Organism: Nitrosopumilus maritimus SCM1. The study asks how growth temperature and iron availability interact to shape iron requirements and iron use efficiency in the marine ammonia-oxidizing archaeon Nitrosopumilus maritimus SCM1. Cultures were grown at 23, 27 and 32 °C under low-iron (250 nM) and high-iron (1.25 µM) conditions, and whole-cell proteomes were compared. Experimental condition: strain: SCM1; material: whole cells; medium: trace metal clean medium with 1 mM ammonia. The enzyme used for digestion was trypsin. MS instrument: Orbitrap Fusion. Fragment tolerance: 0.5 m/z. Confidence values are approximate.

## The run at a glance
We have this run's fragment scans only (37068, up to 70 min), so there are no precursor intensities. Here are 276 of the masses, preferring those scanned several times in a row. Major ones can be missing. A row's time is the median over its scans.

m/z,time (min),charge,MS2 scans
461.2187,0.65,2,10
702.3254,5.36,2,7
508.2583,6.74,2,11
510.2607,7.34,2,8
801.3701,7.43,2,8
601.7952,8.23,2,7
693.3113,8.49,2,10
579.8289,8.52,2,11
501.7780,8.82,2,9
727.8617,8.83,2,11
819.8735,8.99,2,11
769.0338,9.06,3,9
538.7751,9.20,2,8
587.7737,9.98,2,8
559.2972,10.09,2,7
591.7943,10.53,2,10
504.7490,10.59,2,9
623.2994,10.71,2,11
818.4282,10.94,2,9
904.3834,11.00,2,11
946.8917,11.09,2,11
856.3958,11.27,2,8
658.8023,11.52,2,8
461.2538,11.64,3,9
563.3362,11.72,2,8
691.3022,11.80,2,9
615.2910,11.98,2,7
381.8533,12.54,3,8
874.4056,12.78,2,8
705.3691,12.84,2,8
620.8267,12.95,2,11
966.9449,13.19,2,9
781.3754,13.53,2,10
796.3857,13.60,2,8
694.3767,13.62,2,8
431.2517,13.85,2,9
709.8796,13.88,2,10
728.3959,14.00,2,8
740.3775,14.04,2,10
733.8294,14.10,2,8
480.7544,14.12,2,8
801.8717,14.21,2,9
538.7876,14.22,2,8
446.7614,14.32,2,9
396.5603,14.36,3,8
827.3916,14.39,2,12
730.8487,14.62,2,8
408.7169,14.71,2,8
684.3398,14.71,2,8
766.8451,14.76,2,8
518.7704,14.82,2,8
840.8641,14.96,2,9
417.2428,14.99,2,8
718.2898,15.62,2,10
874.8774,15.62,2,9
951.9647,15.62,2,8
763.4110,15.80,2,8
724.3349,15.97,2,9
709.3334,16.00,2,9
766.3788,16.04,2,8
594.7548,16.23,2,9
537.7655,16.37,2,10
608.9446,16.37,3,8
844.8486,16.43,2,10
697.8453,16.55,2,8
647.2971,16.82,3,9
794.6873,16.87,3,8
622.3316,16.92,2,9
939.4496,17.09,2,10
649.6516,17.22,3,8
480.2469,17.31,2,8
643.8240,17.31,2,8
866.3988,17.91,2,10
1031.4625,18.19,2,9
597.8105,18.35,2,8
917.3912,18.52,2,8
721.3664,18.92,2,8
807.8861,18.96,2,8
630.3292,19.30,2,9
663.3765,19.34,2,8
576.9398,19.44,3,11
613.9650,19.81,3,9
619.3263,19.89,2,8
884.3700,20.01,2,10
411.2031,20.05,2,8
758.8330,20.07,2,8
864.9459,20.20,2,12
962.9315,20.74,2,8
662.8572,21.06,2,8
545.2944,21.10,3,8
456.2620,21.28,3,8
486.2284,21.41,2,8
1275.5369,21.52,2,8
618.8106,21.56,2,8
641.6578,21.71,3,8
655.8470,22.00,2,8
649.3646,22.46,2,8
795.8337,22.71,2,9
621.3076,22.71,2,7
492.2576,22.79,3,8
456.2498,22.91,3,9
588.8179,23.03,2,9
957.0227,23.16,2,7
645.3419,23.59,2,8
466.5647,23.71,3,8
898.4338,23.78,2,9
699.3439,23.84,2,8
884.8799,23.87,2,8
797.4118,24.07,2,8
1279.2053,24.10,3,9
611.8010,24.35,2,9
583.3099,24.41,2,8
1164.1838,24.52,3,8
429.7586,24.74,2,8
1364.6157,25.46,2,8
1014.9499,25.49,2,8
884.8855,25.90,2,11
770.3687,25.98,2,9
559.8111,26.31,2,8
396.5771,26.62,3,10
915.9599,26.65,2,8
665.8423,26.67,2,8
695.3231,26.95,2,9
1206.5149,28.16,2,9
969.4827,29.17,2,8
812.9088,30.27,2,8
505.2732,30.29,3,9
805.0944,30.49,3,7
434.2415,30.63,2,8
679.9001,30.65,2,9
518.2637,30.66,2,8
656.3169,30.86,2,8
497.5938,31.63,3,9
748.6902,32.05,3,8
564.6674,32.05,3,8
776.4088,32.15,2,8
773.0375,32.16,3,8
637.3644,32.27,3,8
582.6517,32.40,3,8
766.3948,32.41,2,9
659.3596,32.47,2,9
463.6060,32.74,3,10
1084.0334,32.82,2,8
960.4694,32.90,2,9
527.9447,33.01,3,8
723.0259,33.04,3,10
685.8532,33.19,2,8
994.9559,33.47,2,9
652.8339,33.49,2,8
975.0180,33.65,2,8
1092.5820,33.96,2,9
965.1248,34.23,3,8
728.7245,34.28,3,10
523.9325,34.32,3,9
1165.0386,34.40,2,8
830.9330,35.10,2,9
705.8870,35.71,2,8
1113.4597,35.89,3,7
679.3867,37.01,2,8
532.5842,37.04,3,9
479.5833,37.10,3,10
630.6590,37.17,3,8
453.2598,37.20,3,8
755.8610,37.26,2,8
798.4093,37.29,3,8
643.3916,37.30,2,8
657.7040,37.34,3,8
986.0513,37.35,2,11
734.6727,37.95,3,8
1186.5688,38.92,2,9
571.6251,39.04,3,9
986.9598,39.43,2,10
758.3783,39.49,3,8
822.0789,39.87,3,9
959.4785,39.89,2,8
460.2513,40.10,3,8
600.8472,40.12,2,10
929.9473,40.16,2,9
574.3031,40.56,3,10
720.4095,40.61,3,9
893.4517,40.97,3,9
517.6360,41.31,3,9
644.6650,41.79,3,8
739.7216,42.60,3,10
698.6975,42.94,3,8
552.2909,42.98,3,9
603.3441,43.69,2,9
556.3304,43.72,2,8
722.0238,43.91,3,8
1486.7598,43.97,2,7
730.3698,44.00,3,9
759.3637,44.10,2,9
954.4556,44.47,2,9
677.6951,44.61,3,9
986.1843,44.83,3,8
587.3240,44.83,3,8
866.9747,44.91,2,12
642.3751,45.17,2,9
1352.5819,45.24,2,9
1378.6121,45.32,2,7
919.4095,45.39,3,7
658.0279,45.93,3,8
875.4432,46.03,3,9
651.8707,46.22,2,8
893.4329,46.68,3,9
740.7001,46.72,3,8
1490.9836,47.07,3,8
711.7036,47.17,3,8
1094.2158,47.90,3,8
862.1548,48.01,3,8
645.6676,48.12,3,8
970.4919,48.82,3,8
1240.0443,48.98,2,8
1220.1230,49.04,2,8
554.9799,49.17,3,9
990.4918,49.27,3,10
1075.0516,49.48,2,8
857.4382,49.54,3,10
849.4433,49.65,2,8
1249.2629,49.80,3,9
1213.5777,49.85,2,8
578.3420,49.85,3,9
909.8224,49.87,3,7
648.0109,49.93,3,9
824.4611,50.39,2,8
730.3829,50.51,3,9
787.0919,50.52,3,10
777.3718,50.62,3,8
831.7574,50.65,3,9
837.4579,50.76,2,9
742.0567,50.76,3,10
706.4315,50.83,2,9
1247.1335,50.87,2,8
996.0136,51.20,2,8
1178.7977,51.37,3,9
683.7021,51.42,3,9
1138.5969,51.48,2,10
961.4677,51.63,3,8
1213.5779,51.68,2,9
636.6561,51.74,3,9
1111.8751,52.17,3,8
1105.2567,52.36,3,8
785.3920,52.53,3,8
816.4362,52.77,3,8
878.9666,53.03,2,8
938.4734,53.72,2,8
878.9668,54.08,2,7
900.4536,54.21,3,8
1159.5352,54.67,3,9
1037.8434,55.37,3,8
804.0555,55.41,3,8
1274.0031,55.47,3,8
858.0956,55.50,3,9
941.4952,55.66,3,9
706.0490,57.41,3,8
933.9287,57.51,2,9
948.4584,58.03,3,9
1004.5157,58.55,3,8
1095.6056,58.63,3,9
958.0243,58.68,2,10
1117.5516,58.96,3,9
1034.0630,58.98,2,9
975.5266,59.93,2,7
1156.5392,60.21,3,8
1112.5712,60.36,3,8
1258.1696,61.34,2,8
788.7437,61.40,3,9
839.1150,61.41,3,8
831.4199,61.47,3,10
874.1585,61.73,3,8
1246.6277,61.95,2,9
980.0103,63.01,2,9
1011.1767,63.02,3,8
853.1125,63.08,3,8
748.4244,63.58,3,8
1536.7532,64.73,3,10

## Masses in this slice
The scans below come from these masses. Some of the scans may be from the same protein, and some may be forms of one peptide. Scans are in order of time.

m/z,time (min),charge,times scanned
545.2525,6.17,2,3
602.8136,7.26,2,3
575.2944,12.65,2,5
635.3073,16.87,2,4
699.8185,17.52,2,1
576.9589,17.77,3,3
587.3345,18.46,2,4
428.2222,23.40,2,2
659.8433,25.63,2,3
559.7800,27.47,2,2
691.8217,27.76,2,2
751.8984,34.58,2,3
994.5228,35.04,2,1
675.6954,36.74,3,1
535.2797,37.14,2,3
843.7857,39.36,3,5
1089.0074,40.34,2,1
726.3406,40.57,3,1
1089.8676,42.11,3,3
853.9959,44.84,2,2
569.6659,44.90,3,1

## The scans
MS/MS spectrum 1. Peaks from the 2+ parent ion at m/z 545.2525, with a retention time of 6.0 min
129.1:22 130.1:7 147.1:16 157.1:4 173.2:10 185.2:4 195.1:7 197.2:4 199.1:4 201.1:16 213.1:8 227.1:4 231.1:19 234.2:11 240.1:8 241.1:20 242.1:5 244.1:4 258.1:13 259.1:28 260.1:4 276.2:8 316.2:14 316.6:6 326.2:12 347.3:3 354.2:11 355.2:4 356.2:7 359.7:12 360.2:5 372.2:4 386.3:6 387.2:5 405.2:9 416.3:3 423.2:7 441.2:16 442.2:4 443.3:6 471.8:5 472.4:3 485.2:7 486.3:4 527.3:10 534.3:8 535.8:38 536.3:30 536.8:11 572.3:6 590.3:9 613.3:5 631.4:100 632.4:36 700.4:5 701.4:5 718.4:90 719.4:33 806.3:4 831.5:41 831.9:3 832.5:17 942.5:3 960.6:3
What each peak is: {"129.1": "y1-H2O", "147.1": "y1", "231.1": "a2", "241.1": "b2-H2O", "258.1": "y2-H2O", "259.1": "b2", "276.2": "y2", "316.2": "y5^2", "354.2": "b3-H2O", "359.7": "y6^2", "372.2": "b3", "405.2": "y3", "416.3": "y7^2", "441.2": "b4-H2O", "442.2": "b4-H2O iso1", "534.3": "y4", "535.8": "precursor-H2O^2", "613.3": "y5-H2O", "631.4": "y5", "632.4": "y5 iso1", "700.4": "y6-H2O", "718.4": "y6", "719.4": "y6 iso1", "831.5": "y7", "942.5": "y8-H2O", "960.6": "y8"}
Candidate: EEISPEEEK
How sure: 99%
Other candidates: n/a

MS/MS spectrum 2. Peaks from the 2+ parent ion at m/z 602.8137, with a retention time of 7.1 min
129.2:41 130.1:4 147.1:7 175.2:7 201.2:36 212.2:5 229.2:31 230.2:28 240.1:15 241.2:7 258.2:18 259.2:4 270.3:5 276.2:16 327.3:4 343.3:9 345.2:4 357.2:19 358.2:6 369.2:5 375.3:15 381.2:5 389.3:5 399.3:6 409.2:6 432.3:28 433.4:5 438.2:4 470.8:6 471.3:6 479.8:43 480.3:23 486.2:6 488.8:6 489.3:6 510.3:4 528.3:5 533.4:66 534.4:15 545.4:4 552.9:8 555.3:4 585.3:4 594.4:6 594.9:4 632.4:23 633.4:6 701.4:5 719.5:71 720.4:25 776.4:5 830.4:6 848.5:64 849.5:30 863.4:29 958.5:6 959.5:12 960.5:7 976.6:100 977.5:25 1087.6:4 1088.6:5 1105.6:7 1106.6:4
What each peak is: {"175.2": "y1", "201.2": "a2", "212.2": "b2-NH3", "229.2": "b2", "258.2": "y2-H2O or y5-H2O^2", "276.2": "y2", "357.2": "b3", "375.3": "y3", "432.3": "y4", "433.4": "y4 iso1", "479.8": "y9-H2O^2", "486.2": "b4", "488.8": "y9^2", "533.4": "y5", "534.4": "y5 iso1", "545.4": "a5", "555.3": "b5-H2O", "632.4": "y6", "633.4": "y6 iso1", "701.4": "y7-H2O", "719.5": "y7", "720.4": "y7 iso1", "830.4": "b8", "848.5": "y8", "849.5": "y8 iso1", "958.5": "y9-H2O", "959.5": "y9-NH3", "960.5": "y9-NH3 iso1", "976.6": "y9", "977.5": "y9 iso1", "1087.6": "y10-H2O", "1088.6": "y10-NH3", "1105.6": "y10", "1106.6": "y10 iso1"}
Candidate: VEQESVTGVTR
How sure: 99%
Other candidates: n/a

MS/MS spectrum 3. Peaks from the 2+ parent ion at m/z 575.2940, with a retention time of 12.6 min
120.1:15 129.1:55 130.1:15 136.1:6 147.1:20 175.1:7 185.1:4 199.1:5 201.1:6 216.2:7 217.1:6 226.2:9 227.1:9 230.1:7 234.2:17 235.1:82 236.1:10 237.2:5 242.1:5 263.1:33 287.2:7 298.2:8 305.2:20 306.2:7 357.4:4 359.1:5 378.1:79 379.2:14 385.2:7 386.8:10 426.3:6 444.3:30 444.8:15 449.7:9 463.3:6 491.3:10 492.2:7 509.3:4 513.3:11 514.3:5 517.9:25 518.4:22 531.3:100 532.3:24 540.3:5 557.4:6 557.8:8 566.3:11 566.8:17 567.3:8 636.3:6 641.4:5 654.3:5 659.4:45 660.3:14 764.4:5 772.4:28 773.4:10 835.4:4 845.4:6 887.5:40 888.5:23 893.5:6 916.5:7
What each peak is: {"120.1": "immonium F", "129.1": "y1-H2O", "147.1": "y1", "216.2": "y2-H2O", "234.2": "y2", "235.1": "a2", "263.1": "b2", "287.2": "y3-H2O", "305.2": "y3", "378.1": "b3", "379.2": "b3 iso1", "386.8": "y7^2", "444.3": "y8^2", "463.3": "a4", "491.3": "b4", "513.3": "y5-H2O", "517.9": "y9^2", "531.3": "y5", "532.3": "y5 iso1", "566.3": "precursor-H2O^2", "641.4": "y6-H2O", "659.4": "y6", "660.3": "y6 iso1", "772.4": "y7", "773.4": "y7 iso1", "845.4": "b7", "887.5": "y8", "888.5": "y8 iso1", "916.5": "b8"}
Candidate: DFDLKPEASK
How sure: 99%
Other candidates: n/a

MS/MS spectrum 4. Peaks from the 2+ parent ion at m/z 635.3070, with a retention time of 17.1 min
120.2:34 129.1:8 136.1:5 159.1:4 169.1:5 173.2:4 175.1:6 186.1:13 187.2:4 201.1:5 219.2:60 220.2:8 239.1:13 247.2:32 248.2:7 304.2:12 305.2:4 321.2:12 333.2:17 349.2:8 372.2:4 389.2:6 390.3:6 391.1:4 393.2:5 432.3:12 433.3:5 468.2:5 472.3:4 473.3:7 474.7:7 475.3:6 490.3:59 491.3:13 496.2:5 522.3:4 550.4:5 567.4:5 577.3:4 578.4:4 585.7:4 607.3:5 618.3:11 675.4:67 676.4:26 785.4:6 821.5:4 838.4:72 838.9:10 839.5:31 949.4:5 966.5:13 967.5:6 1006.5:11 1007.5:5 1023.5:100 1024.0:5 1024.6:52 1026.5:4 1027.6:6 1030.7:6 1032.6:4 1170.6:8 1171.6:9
What each peak is: {"120.2": "immonium F", "136.1": "immonium Y", "175.1": "y1", "219.2": "a2", "247.2": "b2", "304.2": "b3", "393.2": "y3", "432.3": "b4", "472.3": "y4-H2O", "473.3": "y4-NH3", "490.3": "y4", "491.3": "y4 iso1", "567.4": "a5", "577.3": "b5-H2O", "578.4": "b5-NH3", "618.3": "y5", "675.4": "y6", "676.4": "y6 iso1", "821.5": "y7-NH3", "838.4": "y7", "949.4": "y8-NH3", "966.5": "y8", "967.5": "y8 iso1", "1006.5": "y9-NH3", "1007.5": "y9-NH3 iso1", "1023.5": "y9", "1170.6": "y10"}
Candidate: VFGQYGQPSMR
How sure: 99%
Other candidates: n/a

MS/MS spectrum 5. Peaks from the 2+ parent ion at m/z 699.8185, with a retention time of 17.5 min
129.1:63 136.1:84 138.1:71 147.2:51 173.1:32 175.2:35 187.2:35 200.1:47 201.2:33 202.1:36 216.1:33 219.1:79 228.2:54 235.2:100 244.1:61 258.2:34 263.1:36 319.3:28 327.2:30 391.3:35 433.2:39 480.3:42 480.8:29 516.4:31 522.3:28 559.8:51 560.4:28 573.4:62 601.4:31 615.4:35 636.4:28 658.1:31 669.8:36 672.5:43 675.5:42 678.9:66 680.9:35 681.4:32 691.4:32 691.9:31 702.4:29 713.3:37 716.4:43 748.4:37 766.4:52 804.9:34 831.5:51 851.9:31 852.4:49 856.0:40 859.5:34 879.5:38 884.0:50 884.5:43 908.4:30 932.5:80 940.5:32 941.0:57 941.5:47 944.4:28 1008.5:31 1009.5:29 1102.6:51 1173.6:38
What each peak is: {"129.1": "y1-H2O", "147.2": "y1", "235.2": "a2", "244.1": "y2", "263.1": "b2", "391.3": "b3", "522.3": "y4", "748.4": "b6", "766.4": "y6", "879.5": "y7", "1008.5": "y8"}
Candidate: YVQEIDEM[+15.9949]MPK
How sure: 60%
Other candidates: YVQEIDEMM[+15.9949]PK, 40%
The doubt is over which residue is modified.

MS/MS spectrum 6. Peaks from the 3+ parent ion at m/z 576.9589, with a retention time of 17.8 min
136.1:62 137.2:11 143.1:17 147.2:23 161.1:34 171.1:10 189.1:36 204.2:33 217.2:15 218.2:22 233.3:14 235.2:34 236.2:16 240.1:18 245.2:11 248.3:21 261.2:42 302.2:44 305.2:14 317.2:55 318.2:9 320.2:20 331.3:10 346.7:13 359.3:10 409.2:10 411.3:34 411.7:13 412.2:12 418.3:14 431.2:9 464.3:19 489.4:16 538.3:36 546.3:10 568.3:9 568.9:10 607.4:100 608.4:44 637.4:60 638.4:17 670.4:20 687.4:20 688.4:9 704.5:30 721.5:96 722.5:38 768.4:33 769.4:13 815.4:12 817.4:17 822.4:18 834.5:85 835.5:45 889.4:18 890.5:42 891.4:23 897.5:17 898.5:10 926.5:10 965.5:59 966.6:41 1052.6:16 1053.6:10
What each peak is: {"147.2": "y1", "218.2": "y2", "245.2": "y5^2", "331.3": "y3", "409.2": "b4", "418.3": "y4", "489.4": "y5", "538.3": "b5", "568.3": "b10-H2O^2", "637.4": "b6", "638.4": "b6 iso1", "687.4": "y7-NH3", "688.4": "y7-NH3 iso1", "704.5": "y7", "768.4": "b7", "769.4": "b7 iso1", "815.4": "y8-NH3", "897.5": "b8", "898.5": "b8 iso1"}
Candidate: SALHEVMEQQSASIAK
How sure: 99%
Other candidates: n/a

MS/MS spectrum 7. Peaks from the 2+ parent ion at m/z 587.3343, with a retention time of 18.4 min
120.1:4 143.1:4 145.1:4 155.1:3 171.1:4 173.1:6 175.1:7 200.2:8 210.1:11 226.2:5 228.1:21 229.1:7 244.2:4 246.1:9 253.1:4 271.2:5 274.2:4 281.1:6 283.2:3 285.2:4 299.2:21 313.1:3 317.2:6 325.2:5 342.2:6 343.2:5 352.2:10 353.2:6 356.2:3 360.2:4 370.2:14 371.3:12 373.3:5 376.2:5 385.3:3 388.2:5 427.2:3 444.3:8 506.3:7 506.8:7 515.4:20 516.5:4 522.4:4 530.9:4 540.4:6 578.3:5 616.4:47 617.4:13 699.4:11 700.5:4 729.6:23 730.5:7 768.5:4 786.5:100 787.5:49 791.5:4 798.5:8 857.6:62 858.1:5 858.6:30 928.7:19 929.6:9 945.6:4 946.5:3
What each peak is: {"145.1": "b2", "175.1": "y1", "228.1": "b3-H2O", "246.1": "b3", "274.2": "y2", "299.2": "b4-H2O", "317.2": "b4", "360.2": "a5", "370.2": "b5-H2O", "373.3": "y3", "388.2": "b5", "444.3": "y4", "515.4": "y5", "516.5": "y5 iso1", "540.4": "b7-H2O", "616.4": "y6", "617.4": "y6 iso1", "729.6": "y7", "768.5": "y8-H2O", "786.5": "y8", "787.5": "y8 iso1", "857.6": "y9", "928.7": "y10", "929.6": "y10 iso1"}
Candidate: GSTAAGLTAAVVR
How sure: 99%
Other candidates: n/a

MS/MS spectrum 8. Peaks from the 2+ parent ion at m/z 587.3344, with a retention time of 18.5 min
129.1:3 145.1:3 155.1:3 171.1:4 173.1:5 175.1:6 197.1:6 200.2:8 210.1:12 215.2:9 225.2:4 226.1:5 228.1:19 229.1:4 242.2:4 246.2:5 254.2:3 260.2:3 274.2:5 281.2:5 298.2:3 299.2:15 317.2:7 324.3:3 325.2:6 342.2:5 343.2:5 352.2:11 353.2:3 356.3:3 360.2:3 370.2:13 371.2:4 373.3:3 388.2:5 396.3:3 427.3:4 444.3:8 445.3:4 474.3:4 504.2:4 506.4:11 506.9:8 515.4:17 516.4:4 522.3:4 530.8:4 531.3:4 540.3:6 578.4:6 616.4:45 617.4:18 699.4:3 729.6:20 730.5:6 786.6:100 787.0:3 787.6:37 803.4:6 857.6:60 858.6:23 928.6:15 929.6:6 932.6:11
The same precursor as scan 7 and at about the same time. Shared peaks include that scan's y3, y4, y5, y6, y7, y8, y9 and y10.
What each peak is: {"145.1": "b2", "175.1": "y1", "228.1": "b3-H2O", "246.2": "b3", "274.2": "y2", "299.2": "b4-H2O", "317.2": "b4", "360.2": "a5", "370.2": "b5-H2O", "373.3": "y3", "388.2": "b5", "444.3": "y4", "445.3": "b6", "506.4": "y11-H2O^2", "515.4": "y5", "516.4": "y5 iso1", "540.3": "b7-H2O", "578.4": "precursor-H2O^2", "616.4": "y6", "617.4": "y6 iso1", "729.6": "y7", "786.6": "y8", "857.6": "y9", "858.6": "y9 iso1", "928.6": "y10", "929.6": "y10 iso1"}
Candidate: GSTAAGLTAAVVR
How sure: 99%
Other candidates: n/a

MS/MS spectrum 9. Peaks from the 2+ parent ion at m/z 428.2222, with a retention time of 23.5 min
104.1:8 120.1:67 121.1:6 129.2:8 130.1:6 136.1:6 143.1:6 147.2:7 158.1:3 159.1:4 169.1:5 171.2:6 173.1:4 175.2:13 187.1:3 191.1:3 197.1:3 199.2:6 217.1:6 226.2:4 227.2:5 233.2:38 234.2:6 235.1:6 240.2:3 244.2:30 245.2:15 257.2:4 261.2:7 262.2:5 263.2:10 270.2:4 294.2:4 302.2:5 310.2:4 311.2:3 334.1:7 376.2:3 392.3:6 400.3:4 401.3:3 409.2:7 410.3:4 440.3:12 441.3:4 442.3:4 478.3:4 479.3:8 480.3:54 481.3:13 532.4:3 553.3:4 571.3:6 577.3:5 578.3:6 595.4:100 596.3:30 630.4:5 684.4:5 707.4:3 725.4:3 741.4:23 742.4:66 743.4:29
What each peak is: {"120.1": "immonium F", "158.1": "y1-NH3", "175.2": "y1", "233.2": "a2", "244.2": "y2-H2O or b2-NH3", "261.2": "b2", "262.2": "y2", "376.2": "b3", "392.3": "y3-NH3", "409.2": "y3", "480.3": "y4", "481.3": "y4 iso1", "578.3": "y5-NH3", "595.4": "y5", "596.3": "y5 iso1", "725.4": "y6-NH3", "742.4": "y6", "743.4": "y6 iso1"}
Candidate: IFDAFSR
How sure: 99%
Other candidates: n/a

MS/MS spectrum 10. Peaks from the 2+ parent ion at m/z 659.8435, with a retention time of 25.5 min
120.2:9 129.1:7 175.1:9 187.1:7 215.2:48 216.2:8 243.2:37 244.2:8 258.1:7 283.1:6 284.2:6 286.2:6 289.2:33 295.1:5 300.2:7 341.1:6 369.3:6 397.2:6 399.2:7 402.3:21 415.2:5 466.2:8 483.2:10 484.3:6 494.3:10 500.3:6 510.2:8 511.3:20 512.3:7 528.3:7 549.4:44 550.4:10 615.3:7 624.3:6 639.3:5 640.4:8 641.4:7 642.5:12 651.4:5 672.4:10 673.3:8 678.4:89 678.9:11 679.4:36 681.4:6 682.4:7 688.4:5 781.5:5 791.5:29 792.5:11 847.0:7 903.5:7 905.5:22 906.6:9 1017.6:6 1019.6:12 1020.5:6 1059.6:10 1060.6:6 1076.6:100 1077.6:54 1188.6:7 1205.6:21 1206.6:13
What each peak is: {"120.2": "immonium F", "175.1": "y1", "215.2": "a2", "243.2": "b2", "283.1": "b3-NH3", "289.2": "y3", "300.2": "b3", "397.2": "b4-NH3", "402.3": "y4", "500.3": "a5", "510.2": "b5-H2O", "511.3": "b5-NH3", "512.3": "b5-NH3 iso1", "528.3": "b5", "549.4": "y5", "550.4": "y5 iso1", "624.3": "b6-NH3", "678.4": "y6", "791.5": "y7", "792.5": "y7 iso1", "905.5": "y8", "906.6": "y8 iso1", "1019.6": "y9", "1020.5": "y9 iso1", "1059.6": "a10 or y10-NH3", "1076.6": "y10", "1077.6": "y10 iso1", "1188.6": "y11-NH3", "1205.6": "y11", "1206.6": "y11 iso1"}
Candidate: IEGNNIEFLGGR
How sure: 99%
Other candidates: n/a

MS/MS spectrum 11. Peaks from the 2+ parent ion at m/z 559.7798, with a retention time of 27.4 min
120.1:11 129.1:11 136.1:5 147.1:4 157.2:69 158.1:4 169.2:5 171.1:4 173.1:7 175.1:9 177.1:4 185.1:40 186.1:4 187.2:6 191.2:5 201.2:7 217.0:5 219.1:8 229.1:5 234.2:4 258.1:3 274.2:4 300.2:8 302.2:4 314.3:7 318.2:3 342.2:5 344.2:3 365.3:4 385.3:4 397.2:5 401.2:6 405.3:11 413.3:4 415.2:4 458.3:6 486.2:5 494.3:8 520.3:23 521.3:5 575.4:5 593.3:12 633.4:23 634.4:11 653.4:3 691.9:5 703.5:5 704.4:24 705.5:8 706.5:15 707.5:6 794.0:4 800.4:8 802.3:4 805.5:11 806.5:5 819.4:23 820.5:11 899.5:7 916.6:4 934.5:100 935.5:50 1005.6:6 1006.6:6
What each peak is: {"157.2": "a2 or y1-H2O", "175.1": "y1", "185.1": "b2", "274.2": "y2", "300.2": "b3", "397.2": "b4-H2O", "405.3": "y3", "415.2": "b4", "458.3": "a5", "486.2": "b5", "520.3": "y4", "521.3": "y4 iso1", "633.4": "y5", "634.4": "y5 iso1", "704.4": "y6", "705.5": "y6 iso1", "819.4": "y7", "820.5": "y7 iso1", "934.5": "y8", "935.5": "y8 iso1"}
Candidate: ALDDAIDMVR
How sure: 99%
Other candidates: n/a

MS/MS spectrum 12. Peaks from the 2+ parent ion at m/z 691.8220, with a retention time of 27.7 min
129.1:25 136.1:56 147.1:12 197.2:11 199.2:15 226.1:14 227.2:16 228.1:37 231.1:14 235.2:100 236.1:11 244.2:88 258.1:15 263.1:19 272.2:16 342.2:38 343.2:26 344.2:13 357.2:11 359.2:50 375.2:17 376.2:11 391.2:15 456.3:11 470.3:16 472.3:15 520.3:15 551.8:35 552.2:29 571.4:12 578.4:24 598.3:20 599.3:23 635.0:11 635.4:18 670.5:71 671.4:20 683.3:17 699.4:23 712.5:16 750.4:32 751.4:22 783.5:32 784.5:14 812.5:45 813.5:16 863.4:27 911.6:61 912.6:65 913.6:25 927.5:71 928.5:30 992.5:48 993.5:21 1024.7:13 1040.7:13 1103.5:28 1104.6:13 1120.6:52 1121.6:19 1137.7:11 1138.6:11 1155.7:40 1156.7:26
What each peak is: {"129.1": "y1-H2O", "147.1": "y1", "226.1": "y2-H2O", "227.2": "y2-NH3", "235.2": "a2", "244.2": "y2", "263.1": "b2", "357.2": "y3-H2O", "375.2": "y3", "391.2": "b3", "520.3": "b4", "635.4": "y5", "750.4": "y6", "863.4": "y7", "992.5": "y8", "993.5": "y8 iso1", "1103.5": "y9-NH3", "1104.6": "y9-NH3 iso1", "1120.6": "y9", "1121.6": "y9 iso1"}
Candidate: YVQEIDEMMPK
How sure: 99%
Other candidates: n/a

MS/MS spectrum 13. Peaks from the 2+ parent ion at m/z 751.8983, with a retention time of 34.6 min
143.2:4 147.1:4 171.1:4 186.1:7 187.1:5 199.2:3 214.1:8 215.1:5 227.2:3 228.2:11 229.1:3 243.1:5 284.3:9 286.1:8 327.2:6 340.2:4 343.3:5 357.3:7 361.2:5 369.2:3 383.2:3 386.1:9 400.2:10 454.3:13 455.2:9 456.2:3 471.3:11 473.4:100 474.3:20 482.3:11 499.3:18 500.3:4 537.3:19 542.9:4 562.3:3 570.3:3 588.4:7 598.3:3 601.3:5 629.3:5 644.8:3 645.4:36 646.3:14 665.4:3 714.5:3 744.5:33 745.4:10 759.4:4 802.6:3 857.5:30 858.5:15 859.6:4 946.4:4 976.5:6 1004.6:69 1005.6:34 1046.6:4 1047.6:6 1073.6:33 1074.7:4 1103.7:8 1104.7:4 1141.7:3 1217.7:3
What each peak is: {"147.1": "y1", "286.1": "b3", "383.2": "b4-NH3", "400.2": "b4", "471.3": "a5", "473.4": "y5", "474.3": "y5 iso1", "482.3": "b5-NH3", "499.3": "b5", "500.3": "b5 iso1", "570.3": "y6-H2O", "588.4": "y6", "629.3": "b6-NH3", "645.4": "y7", "646.3": "b6", "744.5": "y8", "745.4": "y8 iso1", "759.4": "b7", "857.5": "y9", "1004.6": "y10", "1005.6": "y10 iso1", "1103.7": "y11", "1104.7": "y11 iso1", "1217.7": "y12"}
Candidate: GDINVFLVGDPGTAK
How sure: 99%
Other candidates: n/a

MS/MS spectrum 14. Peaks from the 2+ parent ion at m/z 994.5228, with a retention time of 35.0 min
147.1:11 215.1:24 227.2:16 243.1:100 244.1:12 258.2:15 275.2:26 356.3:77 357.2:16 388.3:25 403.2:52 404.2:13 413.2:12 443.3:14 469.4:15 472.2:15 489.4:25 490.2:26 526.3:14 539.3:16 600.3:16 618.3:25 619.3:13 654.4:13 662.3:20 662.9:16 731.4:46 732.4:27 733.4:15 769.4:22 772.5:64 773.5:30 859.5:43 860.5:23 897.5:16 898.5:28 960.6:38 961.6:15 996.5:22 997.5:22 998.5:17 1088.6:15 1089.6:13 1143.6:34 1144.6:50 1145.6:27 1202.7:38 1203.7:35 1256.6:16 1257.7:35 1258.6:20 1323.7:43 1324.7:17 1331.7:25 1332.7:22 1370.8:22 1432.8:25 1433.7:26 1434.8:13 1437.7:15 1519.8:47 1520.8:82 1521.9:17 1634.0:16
What each peak is: {"147.1": "y1", "215.1": "a2", "243.1": "b2", "258.2": "y2-NH3", "275.2": "y2", "356.3": "b3", "357.2": "b3 iso1", "388.3": "y3", "469.4": "b4", "489.4": "y4", "539.3": "b5-NH3", "769.4": "b7-NH3", "772.5": "y6", "773.5": "y6 iso1", "859.5": "y7", "860.5": "y7 iso1", "960.6": "y8", "961.6": "y8 iso1", "1088.6": "y9", "1089.6": "y9 iso1", "1202.7": "y10", "1203.7": "y10 iso1", "1331.7": "y11", "1332.7": "y11 iso1", "1432.8": "y12", "1433.7": "y12 iso1", "1519.8": "y13"}
Candidate: IEILSTENQTSPWTLQK
How sure: 99%
Other candidates: n/a

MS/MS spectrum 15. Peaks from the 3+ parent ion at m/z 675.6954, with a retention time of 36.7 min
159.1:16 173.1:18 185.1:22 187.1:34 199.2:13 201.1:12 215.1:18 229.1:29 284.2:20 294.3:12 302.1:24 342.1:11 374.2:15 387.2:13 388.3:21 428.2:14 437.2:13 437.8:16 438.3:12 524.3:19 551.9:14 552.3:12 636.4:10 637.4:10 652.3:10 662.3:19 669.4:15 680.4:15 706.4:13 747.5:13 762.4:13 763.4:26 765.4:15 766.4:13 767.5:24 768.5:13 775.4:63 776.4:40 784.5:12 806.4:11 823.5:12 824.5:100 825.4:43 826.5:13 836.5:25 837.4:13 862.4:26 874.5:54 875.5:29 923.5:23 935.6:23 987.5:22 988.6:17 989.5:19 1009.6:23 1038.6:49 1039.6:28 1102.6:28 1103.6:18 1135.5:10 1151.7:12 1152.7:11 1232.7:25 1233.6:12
What each peak is: {"294.3": "y2", "388.3": "b8^2", "437.2": "b4", "437.8": "b9^2", "524.3": "y4", "551.9": "b11^2", "662.3": "b7", "680.4": "y6", "747.5": "a8", "767.5": "y7", "768.5": "y7 iso1", "775.4": "b8", "776.4": "b8 iso1", "824.5": "y8", "825.4": "y8 iso1", "874.5": "b9", "875.5": "b9 iso1", "923.5": "y9", "987.5": "b10", "988.6": "b10 iso1", "1038.6": "y10", "1039.6": "y10 iso1", "1102.6": "b11", "1103.6": "b11 iso1", "1151.7": "y11"}
Candidate: LGHEPAGIVLDVGSGVTEFK
How sure: 99%
Other candidates: n/a

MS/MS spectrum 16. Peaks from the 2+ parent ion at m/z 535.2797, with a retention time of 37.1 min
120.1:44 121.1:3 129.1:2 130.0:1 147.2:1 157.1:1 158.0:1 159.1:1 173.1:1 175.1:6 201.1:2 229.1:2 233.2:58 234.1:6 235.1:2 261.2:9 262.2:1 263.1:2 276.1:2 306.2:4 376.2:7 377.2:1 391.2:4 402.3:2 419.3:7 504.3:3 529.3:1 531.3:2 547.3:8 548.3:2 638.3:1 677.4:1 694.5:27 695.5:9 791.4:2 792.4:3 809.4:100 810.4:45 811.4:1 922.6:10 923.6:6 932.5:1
What each peak is: {"175.1": "y1", "233.2": "a2", "261.2": "b2", "306.2": "y2", "376.2": "b3", "377.2": "b3 iso1", "419.3": "y3", "547.3": "y4", "548.3": "y4 iso1", "694.5": "y5", "695.5": "y5 iso1", "792.4": "y6-NH3", "809.4": "y6", "810.4": "y6 iso1", "922.6": "y7", "923.6": "y7 iso1"}
Candidate: FIDFQIMR
How sure: 99%
Other candidates: n/a

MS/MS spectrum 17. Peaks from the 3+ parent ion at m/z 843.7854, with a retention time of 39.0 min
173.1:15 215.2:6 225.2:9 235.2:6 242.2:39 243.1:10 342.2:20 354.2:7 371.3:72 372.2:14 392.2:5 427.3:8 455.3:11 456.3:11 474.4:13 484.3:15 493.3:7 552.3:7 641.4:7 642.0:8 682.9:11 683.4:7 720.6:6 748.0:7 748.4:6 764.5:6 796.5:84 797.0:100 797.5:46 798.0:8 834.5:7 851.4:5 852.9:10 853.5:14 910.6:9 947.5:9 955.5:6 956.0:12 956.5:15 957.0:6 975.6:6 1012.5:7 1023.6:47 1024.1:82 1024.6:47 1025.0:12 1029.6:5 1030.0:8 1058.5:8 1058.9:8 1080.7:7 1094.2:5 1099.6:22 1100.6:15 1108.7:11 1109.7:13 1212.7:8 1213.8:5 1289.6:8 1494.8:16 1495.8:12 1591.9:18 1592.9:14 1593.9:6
What each peak is: {"225.2": "b2-NH3", "242.2": "b2", "354.2": "b3-NH3", "371.3": "b3", "372.2": "b3 iso1", "456.3": "y4-H2O or a4", "474.4": "y4", "484.3": "b4", "682.9": "y18^3", "720.6": "y19^3", "748.0": "y13^2", "764.5": "b14^2", "796.5": "y14^2", "852.9": "y15^2", "910.6": "y16^2", "1023.6": "y18^2", "1099.6": "y9", "1100.6": "y9 iso1", "1212.7": "y10", "1213.8": "y10 iso1", "1494.8": "y13", "1495.8": "y13 iso1", "1591.9": "y14", "1592.9": "y14 iso1"}
Candidate: LQELPEDLPPGQLPHYIDVTVR
How sure: 90%
Other candidates: n/a

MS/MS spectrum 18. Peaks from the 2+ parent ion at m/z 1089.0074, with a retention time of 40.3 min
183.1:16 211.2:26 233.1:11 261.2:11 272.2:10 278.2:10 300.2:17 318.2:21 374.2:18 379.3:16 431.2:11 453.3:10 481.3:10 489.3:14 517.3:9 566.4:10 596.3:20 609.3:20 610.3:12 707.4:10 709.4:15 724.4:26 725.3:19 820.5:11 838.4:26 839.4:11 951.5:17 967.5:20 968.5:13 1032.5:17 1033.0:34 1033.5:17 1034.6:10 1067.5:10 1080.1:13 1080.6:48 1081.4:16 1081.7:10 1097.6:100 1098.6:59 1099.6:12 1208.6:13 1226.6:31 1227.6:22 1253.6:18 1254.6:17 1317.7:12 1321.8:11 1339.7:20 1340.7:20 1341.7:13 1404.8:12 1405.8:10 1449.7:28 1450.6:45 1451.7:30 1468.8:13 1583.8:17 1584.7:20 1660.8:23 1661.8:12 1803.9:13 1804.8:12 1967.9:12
What each peak is: {"183.1": "a2", "211.2": "b2", "261.2": "y2-NH3", "278.2": "y2", "374.2": "b3", "379.3": "y3", "431.2": "b4", "566.4": "a5", "609.3": "y5", "707.4": "y6-NH3", "709.4": "b6", "724.4": "y6", "820.5": "b7-H2O or y7-NH3", "838.4": "b7", "839.4": "b7 iso1", "951.5": "b8", "1032.5": "y17^2", "1080.1": "precursor-H2O^2", "1097.6": "y9", "1098.6": "y9 iso1", "1208.6": "y10-H2O", "1226.6": "y10", "1227.6": "y10 iso1", "1339.7": "y11", "1340.7": "b11", "1341.7": "b11 iso1", "1468.8": "y12", "1583.8": "y13", "1584.7": "y13 iso1", "1803.9": "y15", "1804.8": "y15 iso1"}
Candidate: LPYGYDELEPYIDTETMK
How sure: 99%
Other candidates: n/a

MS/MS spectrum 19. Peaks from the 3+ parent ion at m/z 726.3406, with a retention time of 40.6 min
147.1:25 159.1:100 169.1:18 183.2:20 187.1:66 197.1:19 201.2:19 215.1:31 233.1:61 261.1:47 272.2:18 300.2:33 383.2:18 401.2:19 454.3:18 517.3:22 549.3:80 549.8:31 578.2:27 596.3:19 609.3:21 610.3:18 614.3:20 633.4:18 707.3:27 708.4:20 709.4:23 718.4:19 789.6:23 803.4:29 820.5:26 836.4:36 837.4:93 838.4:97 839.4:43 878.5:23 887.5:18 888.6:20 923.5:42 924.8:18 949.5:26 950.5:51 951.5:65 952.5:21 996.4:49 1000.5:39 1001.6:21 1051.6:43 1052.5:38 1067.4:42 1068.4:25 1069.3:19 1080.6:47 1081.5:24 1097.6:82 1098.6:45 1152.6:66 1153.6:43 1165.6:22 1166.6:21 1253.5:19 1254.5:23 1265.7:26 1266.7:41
Same neutral mass as scan 18, at another charge and at about the same time. The peaks in common include that scan's b6, b7, b8, y5 and y9.
What each peak is: {"147.1": "y1", "183.2": "a2", "549.3": "y9^2", "609.3": "y5", "707.3": "y6-NH3", "709.4": "b6", "718.4": "b12-H2O^2", "820.5": "b7-H2O or y7-NH3", "837.4": "y7", "838.4": "b7", "839.4": "b7 iso1", "950.5": "b16^2", "951.5": "b8", "952.5": "b8 iso1", "1000.5": "y8", "1001.6": "y8 iso1", "1080.6": "b9", "1081.5": "b9 iso1", "1097.6": "y9", "1098.6": "y9 iso1"}
Candidate: LPYGYDELEPYIDTETMK
How sure: 90%
Other candidates: n/a

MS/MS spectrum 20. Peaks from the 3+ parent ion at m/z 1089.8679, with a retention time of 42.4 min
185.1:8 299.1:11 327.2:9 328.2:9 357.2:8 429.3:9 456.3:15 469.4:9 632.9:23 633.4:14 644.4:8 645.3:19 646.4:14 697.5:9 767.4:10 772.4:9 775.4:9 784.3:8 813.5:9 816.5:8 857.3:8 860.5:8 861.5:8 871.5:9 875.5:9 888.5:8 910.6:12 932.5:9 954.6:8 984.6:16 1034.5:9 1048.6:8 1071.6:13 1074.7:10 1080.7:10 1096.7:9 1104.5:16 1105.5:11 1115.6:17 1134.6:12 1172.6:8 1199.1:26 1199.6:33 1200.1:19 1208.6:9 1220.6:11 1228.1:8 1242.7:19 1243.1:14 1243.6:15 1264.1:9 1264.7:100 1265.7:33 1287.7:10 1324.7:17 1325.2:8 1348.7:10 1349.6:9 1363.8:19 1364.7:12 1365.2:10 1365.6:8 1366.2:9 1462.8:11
What each peak is: {"299.1": "a2", "327.2": "b2", "456.3": "b3 or y5-NH3", "632.9": "y12^2", "697.5": "y7", "767.4": "b6-NH3", "784.3": "b6", "871.5": "b7", "910.6": "y9", "1096.7": "y10", "1199.1": "y22^2", "1242.7": "y23^2", "1264.7": "y12", "1265.7": "y12 iso1", "1363.8": "y13", "1364.7": "y13 iso1", "1462.8": "y14"}
Candidate: YYETNLSPC[+57.0215]GLSEQYVVPAWNVSHGGVLK
How sure: 90%
Other candidates: n/a

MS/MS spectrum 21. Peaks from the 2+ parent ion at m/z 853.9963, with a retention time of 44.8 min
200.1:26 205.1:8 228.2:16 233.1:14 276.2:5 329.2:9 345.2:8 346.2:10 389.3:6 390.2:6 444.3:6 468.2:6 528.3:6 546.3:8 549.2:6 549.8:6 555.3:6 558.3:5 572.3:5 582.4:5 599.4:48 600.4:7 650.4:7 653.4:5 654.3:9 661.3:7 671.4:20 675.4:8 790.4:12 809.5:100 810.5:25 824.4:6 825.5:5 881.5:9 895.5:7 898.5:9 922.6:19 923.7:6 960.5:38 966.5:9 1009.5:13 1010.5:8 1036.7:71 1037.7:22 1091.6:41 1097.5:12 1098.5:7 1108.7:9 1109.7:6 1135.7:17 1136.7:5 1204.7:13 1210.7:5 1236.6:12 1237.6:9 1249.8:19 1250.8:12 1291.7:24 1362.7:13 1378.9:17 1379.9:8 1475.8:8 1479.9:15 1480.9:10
What each peak is: {"200.1": "a2", "228.2": "b2", "276.2": "y2", "329.2": "b3", "389.3": "y3", "555.3": "b5-NH3", "572.3": "b5", "582.4": "y5-NH3", "599.4": "y5", "600.4": "y5 iso1", "653.4": "b6-H2O", "654.3": "b6-NH3", "671.4": "b6", "809.5": "y7", "810.5": "y7 iso1", "881.5": "b8-NH3", "898.5": "b8", "922.6": "y8", "923.7": "y8 iso1", "1036.7": "y9", "1037.7": "y9 iso1", "1091.6": "b10-NH3", "1108.7": "b10", "1109.7": "b10 iso1", "1135.7": "y10", "1136.7": "y10 iso1", "1249.8": "y11", "1250.8": "y11 iso1", "1378.9": "y12", "1379.9": "y12 iso1", "1479.9": "y13", "1480.9": "y13 iso1"}
Candidate: NITENVNLPIPLLTR
How sure: 99%
Other candidates: n/a

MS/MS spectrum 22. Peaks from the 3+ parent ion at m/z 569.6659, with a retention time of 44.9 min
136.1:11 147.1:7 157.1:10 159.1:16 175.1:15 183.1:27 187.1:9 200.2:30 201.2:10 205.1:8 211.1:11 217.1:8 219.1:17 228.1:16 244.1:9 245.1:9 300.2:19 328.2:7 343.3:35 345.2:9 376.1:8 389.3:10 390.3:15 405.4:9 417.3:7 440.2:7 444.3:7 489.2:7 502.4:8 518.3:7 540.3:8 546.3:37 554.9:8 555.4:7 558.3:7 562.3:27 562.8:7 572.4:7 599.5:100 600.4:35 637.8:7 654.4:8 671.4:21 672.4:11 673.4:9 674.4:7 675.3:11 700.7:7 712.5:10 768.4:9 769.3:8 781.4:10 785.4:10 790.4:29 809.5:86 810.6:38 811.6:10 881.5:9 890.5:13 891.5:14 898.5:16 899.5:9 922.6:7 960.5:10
Same neutral mass as scan 21, at another charge and at about the same time. The peaks in common include that scan's b2, b5, b6, b8, y3, y5, y7 and y8.
What each peak is: {"157.1": "y1-H2O", "175.1": "y1", "200.2": "a2", "211.1": "b2-NH3", "228.1": "b2", "300.2": "y5^2", "389.3": "y3", "405.4": "y7^2", "440.2": "b4-H2O", "489.2": "b9-H2O^2", "502.4": "y4", "554.9": "b10^2", "572.4": "b5", "599.5": "y5", "600.4": "y5 iso1", "654.4": "b6-NH3", "671.4": "b6", "672.4": "b6 iso1", "712.5": "y6", "768.4": "b7-NH3", "785.4": "b7", "809.5": "y7", "810.6": "y7 iso1", "898.5": "b8", "899.5": "b8 iso1", "922.6": "y8"}
Candidate: NITENVNLPIPLLTR
How sure: 99%
Other candidates: n/a

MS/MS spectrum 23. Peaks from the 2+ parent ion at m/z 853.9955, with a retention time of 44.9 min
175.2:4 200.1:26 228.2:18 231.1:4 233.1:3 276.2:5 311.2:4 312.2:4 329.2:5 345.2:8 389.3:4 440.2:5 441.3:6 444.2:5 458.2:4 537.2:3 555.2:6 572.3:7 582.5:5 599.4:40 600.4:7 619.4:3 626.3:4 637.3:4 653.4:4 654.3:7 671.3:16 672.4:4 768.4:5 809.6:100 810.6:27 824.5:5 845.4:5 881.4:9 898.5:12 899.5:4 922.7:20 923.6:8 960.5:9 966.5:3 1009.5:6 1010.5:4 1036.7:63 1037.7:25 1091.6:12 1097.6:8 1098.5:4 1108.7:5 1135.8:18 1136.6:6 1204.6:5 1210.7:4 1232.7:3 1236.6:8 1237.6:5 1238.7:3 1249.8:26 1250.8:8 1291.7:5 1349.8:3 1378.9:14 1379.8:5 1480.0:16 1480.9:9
Same neutral mass as scan 22, at another charge and at about the same time. Recurring here: scan 22's b5, b6, b8, y1, y3, y5, y7 and y8.
What each peak is: {"175.2": "y1", "200.1": "a2", "228.2": "b2", "276.2": "y2", "311.2": "b3-H2O", "312.2": "b3-NH3", "329.2": "b3", "389.3": "y3", "440.2": "b4-H2O", "441.3": "b4-NH3", "458.2": "b4", "555.2": "b5-NH3", "572.3": "b5", "582.5": "y5-NH3", "599.4": "y5", "600.4": "y5 iso1", "653.4": "b6-H2O", "654.3": "b6-NH3", "671.3": "b6", "672.4": "b6 iso1", "768.4": "b7-NH3", "809.6": "y7", "810.6": "y7 iso1", "881.4": "b8-NH3", "898.5": "b8", "899.5": "b8 iso1", "922.7": "y8", "923.6": "y8 iso1", "1036.7": "y9", "1037.7": "y9 iso1", "1091.6": "b10-NH3", "1108.7": "b10", "1135.8": "y10", "1136.6": "y10 iso1", "1232.7": "y11-NH3", "1249.8": "y11", "1250.8": "y11 iso1", "1378.9": "y12", "1379.8": "y12 iso1", "1480.0": "y13", "1480.9": "y13 iso1"}
Candidate: NITENVNLPIPLLTR
How sure: 99%
Other candidates: n/a

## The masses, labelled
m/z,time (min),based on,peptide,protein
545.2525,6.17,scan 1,EEISPEEEK,DNA helicase (A9A310)
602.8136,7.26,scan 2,VEQESVTGVTR,DNA helicase (A9A310)
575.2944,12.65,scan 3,DFDLKPEASK,DNA helicase (A9A310)
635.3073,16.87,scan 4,VFGQYGQPSMR,Alcohol dehydrogenase zinc-binding domain protein (A9A4J7)
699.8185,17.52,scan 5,YVQEIDEM[+15.9949]MPK (site uncertain),DNA helicase (A9A310)
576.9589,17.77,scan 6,SALHEVMEQQSASIAK,DNA helicase (A9A310)
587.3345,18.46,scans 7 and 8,GSTAAGLTAAVVR,DNA helicase (A9A310)
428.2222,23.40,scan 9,IFDAFSR,DNA helicase (A9A310)
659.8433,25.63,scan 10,IEGNNIEFLGGR,DNA helicase (A9A310)
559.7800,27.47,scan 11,ALDDAIDMVR,Alcohol dehydrogenase zinc-binding domain protein (A9A4J7)
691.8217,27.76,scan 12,YVQEIDEMMPK,DNA helicase (A9A310)
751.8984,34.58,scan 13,GDINVFLVGDPGTAK,DNA helicase (A9A310)
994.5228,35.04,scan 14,IEILSTENQTSPWTLQK,Superoxide dismutase (A9A4D6)
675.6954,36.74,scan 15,LGHEPAGIVLDVGSGVTEFK,Alcohol dehydrogenase zinc-binding domain protein (A9A4J7)
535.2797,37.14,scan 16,FIDFQIMR,DNA helicase (A9A310)
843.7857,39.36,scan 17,LQELPEDLPPGQLPHYIDVTVR,DNA helicase (A9A310)
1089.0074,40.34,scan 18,LPYGYDELEPYIDTETMK,Superoxide dismutase (A9A4D6)
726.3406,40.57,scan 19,LPYGYDELEPYIDTETMK,Superoxide dismutase (A9A4D6)
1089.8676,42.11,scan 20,YYETNLSPC[+57.0215]GLSEQYVVPAWNVSHGGVLK,Alcohol dehydrogenase zinc-binding domain protein (A9A4J7)
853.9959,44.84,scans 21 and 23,NITENVNLPIPLLTR,DNA helicase (A9A310)
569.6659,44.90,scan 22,NITENVNLPIPLLTR,DNA helicase (A9A310)

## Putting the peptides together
- Scans 1, 2, 3, 5, 6, 7, 8, 9, 10, 12, 13, 16, 17, 21, 22 and 23: 12 peptides of DNA helicase (Nmar_0242, A9A310). These scans cover residues 34-44, 73-79, 179-218, 239-249, 259-270, 281-289, 342-356, 377-389, 424-439 and 468-482 of its 695 residues.
- Scans 4, 11, 15 and 20: 4 peptides of Alcohol dehydrogenase zinc-binding domain protein (Nmar_1079, A9A4J7). These scans cover residues 44-74, 104-132 and 244-253 of its 342 residues.
- Scans 14, 18 and 19: 2 peptides of Superoxide dismutase (Nmar_0729, A9A4D6). These scans cover residues 9-26 and 145-161 of its 207 residues.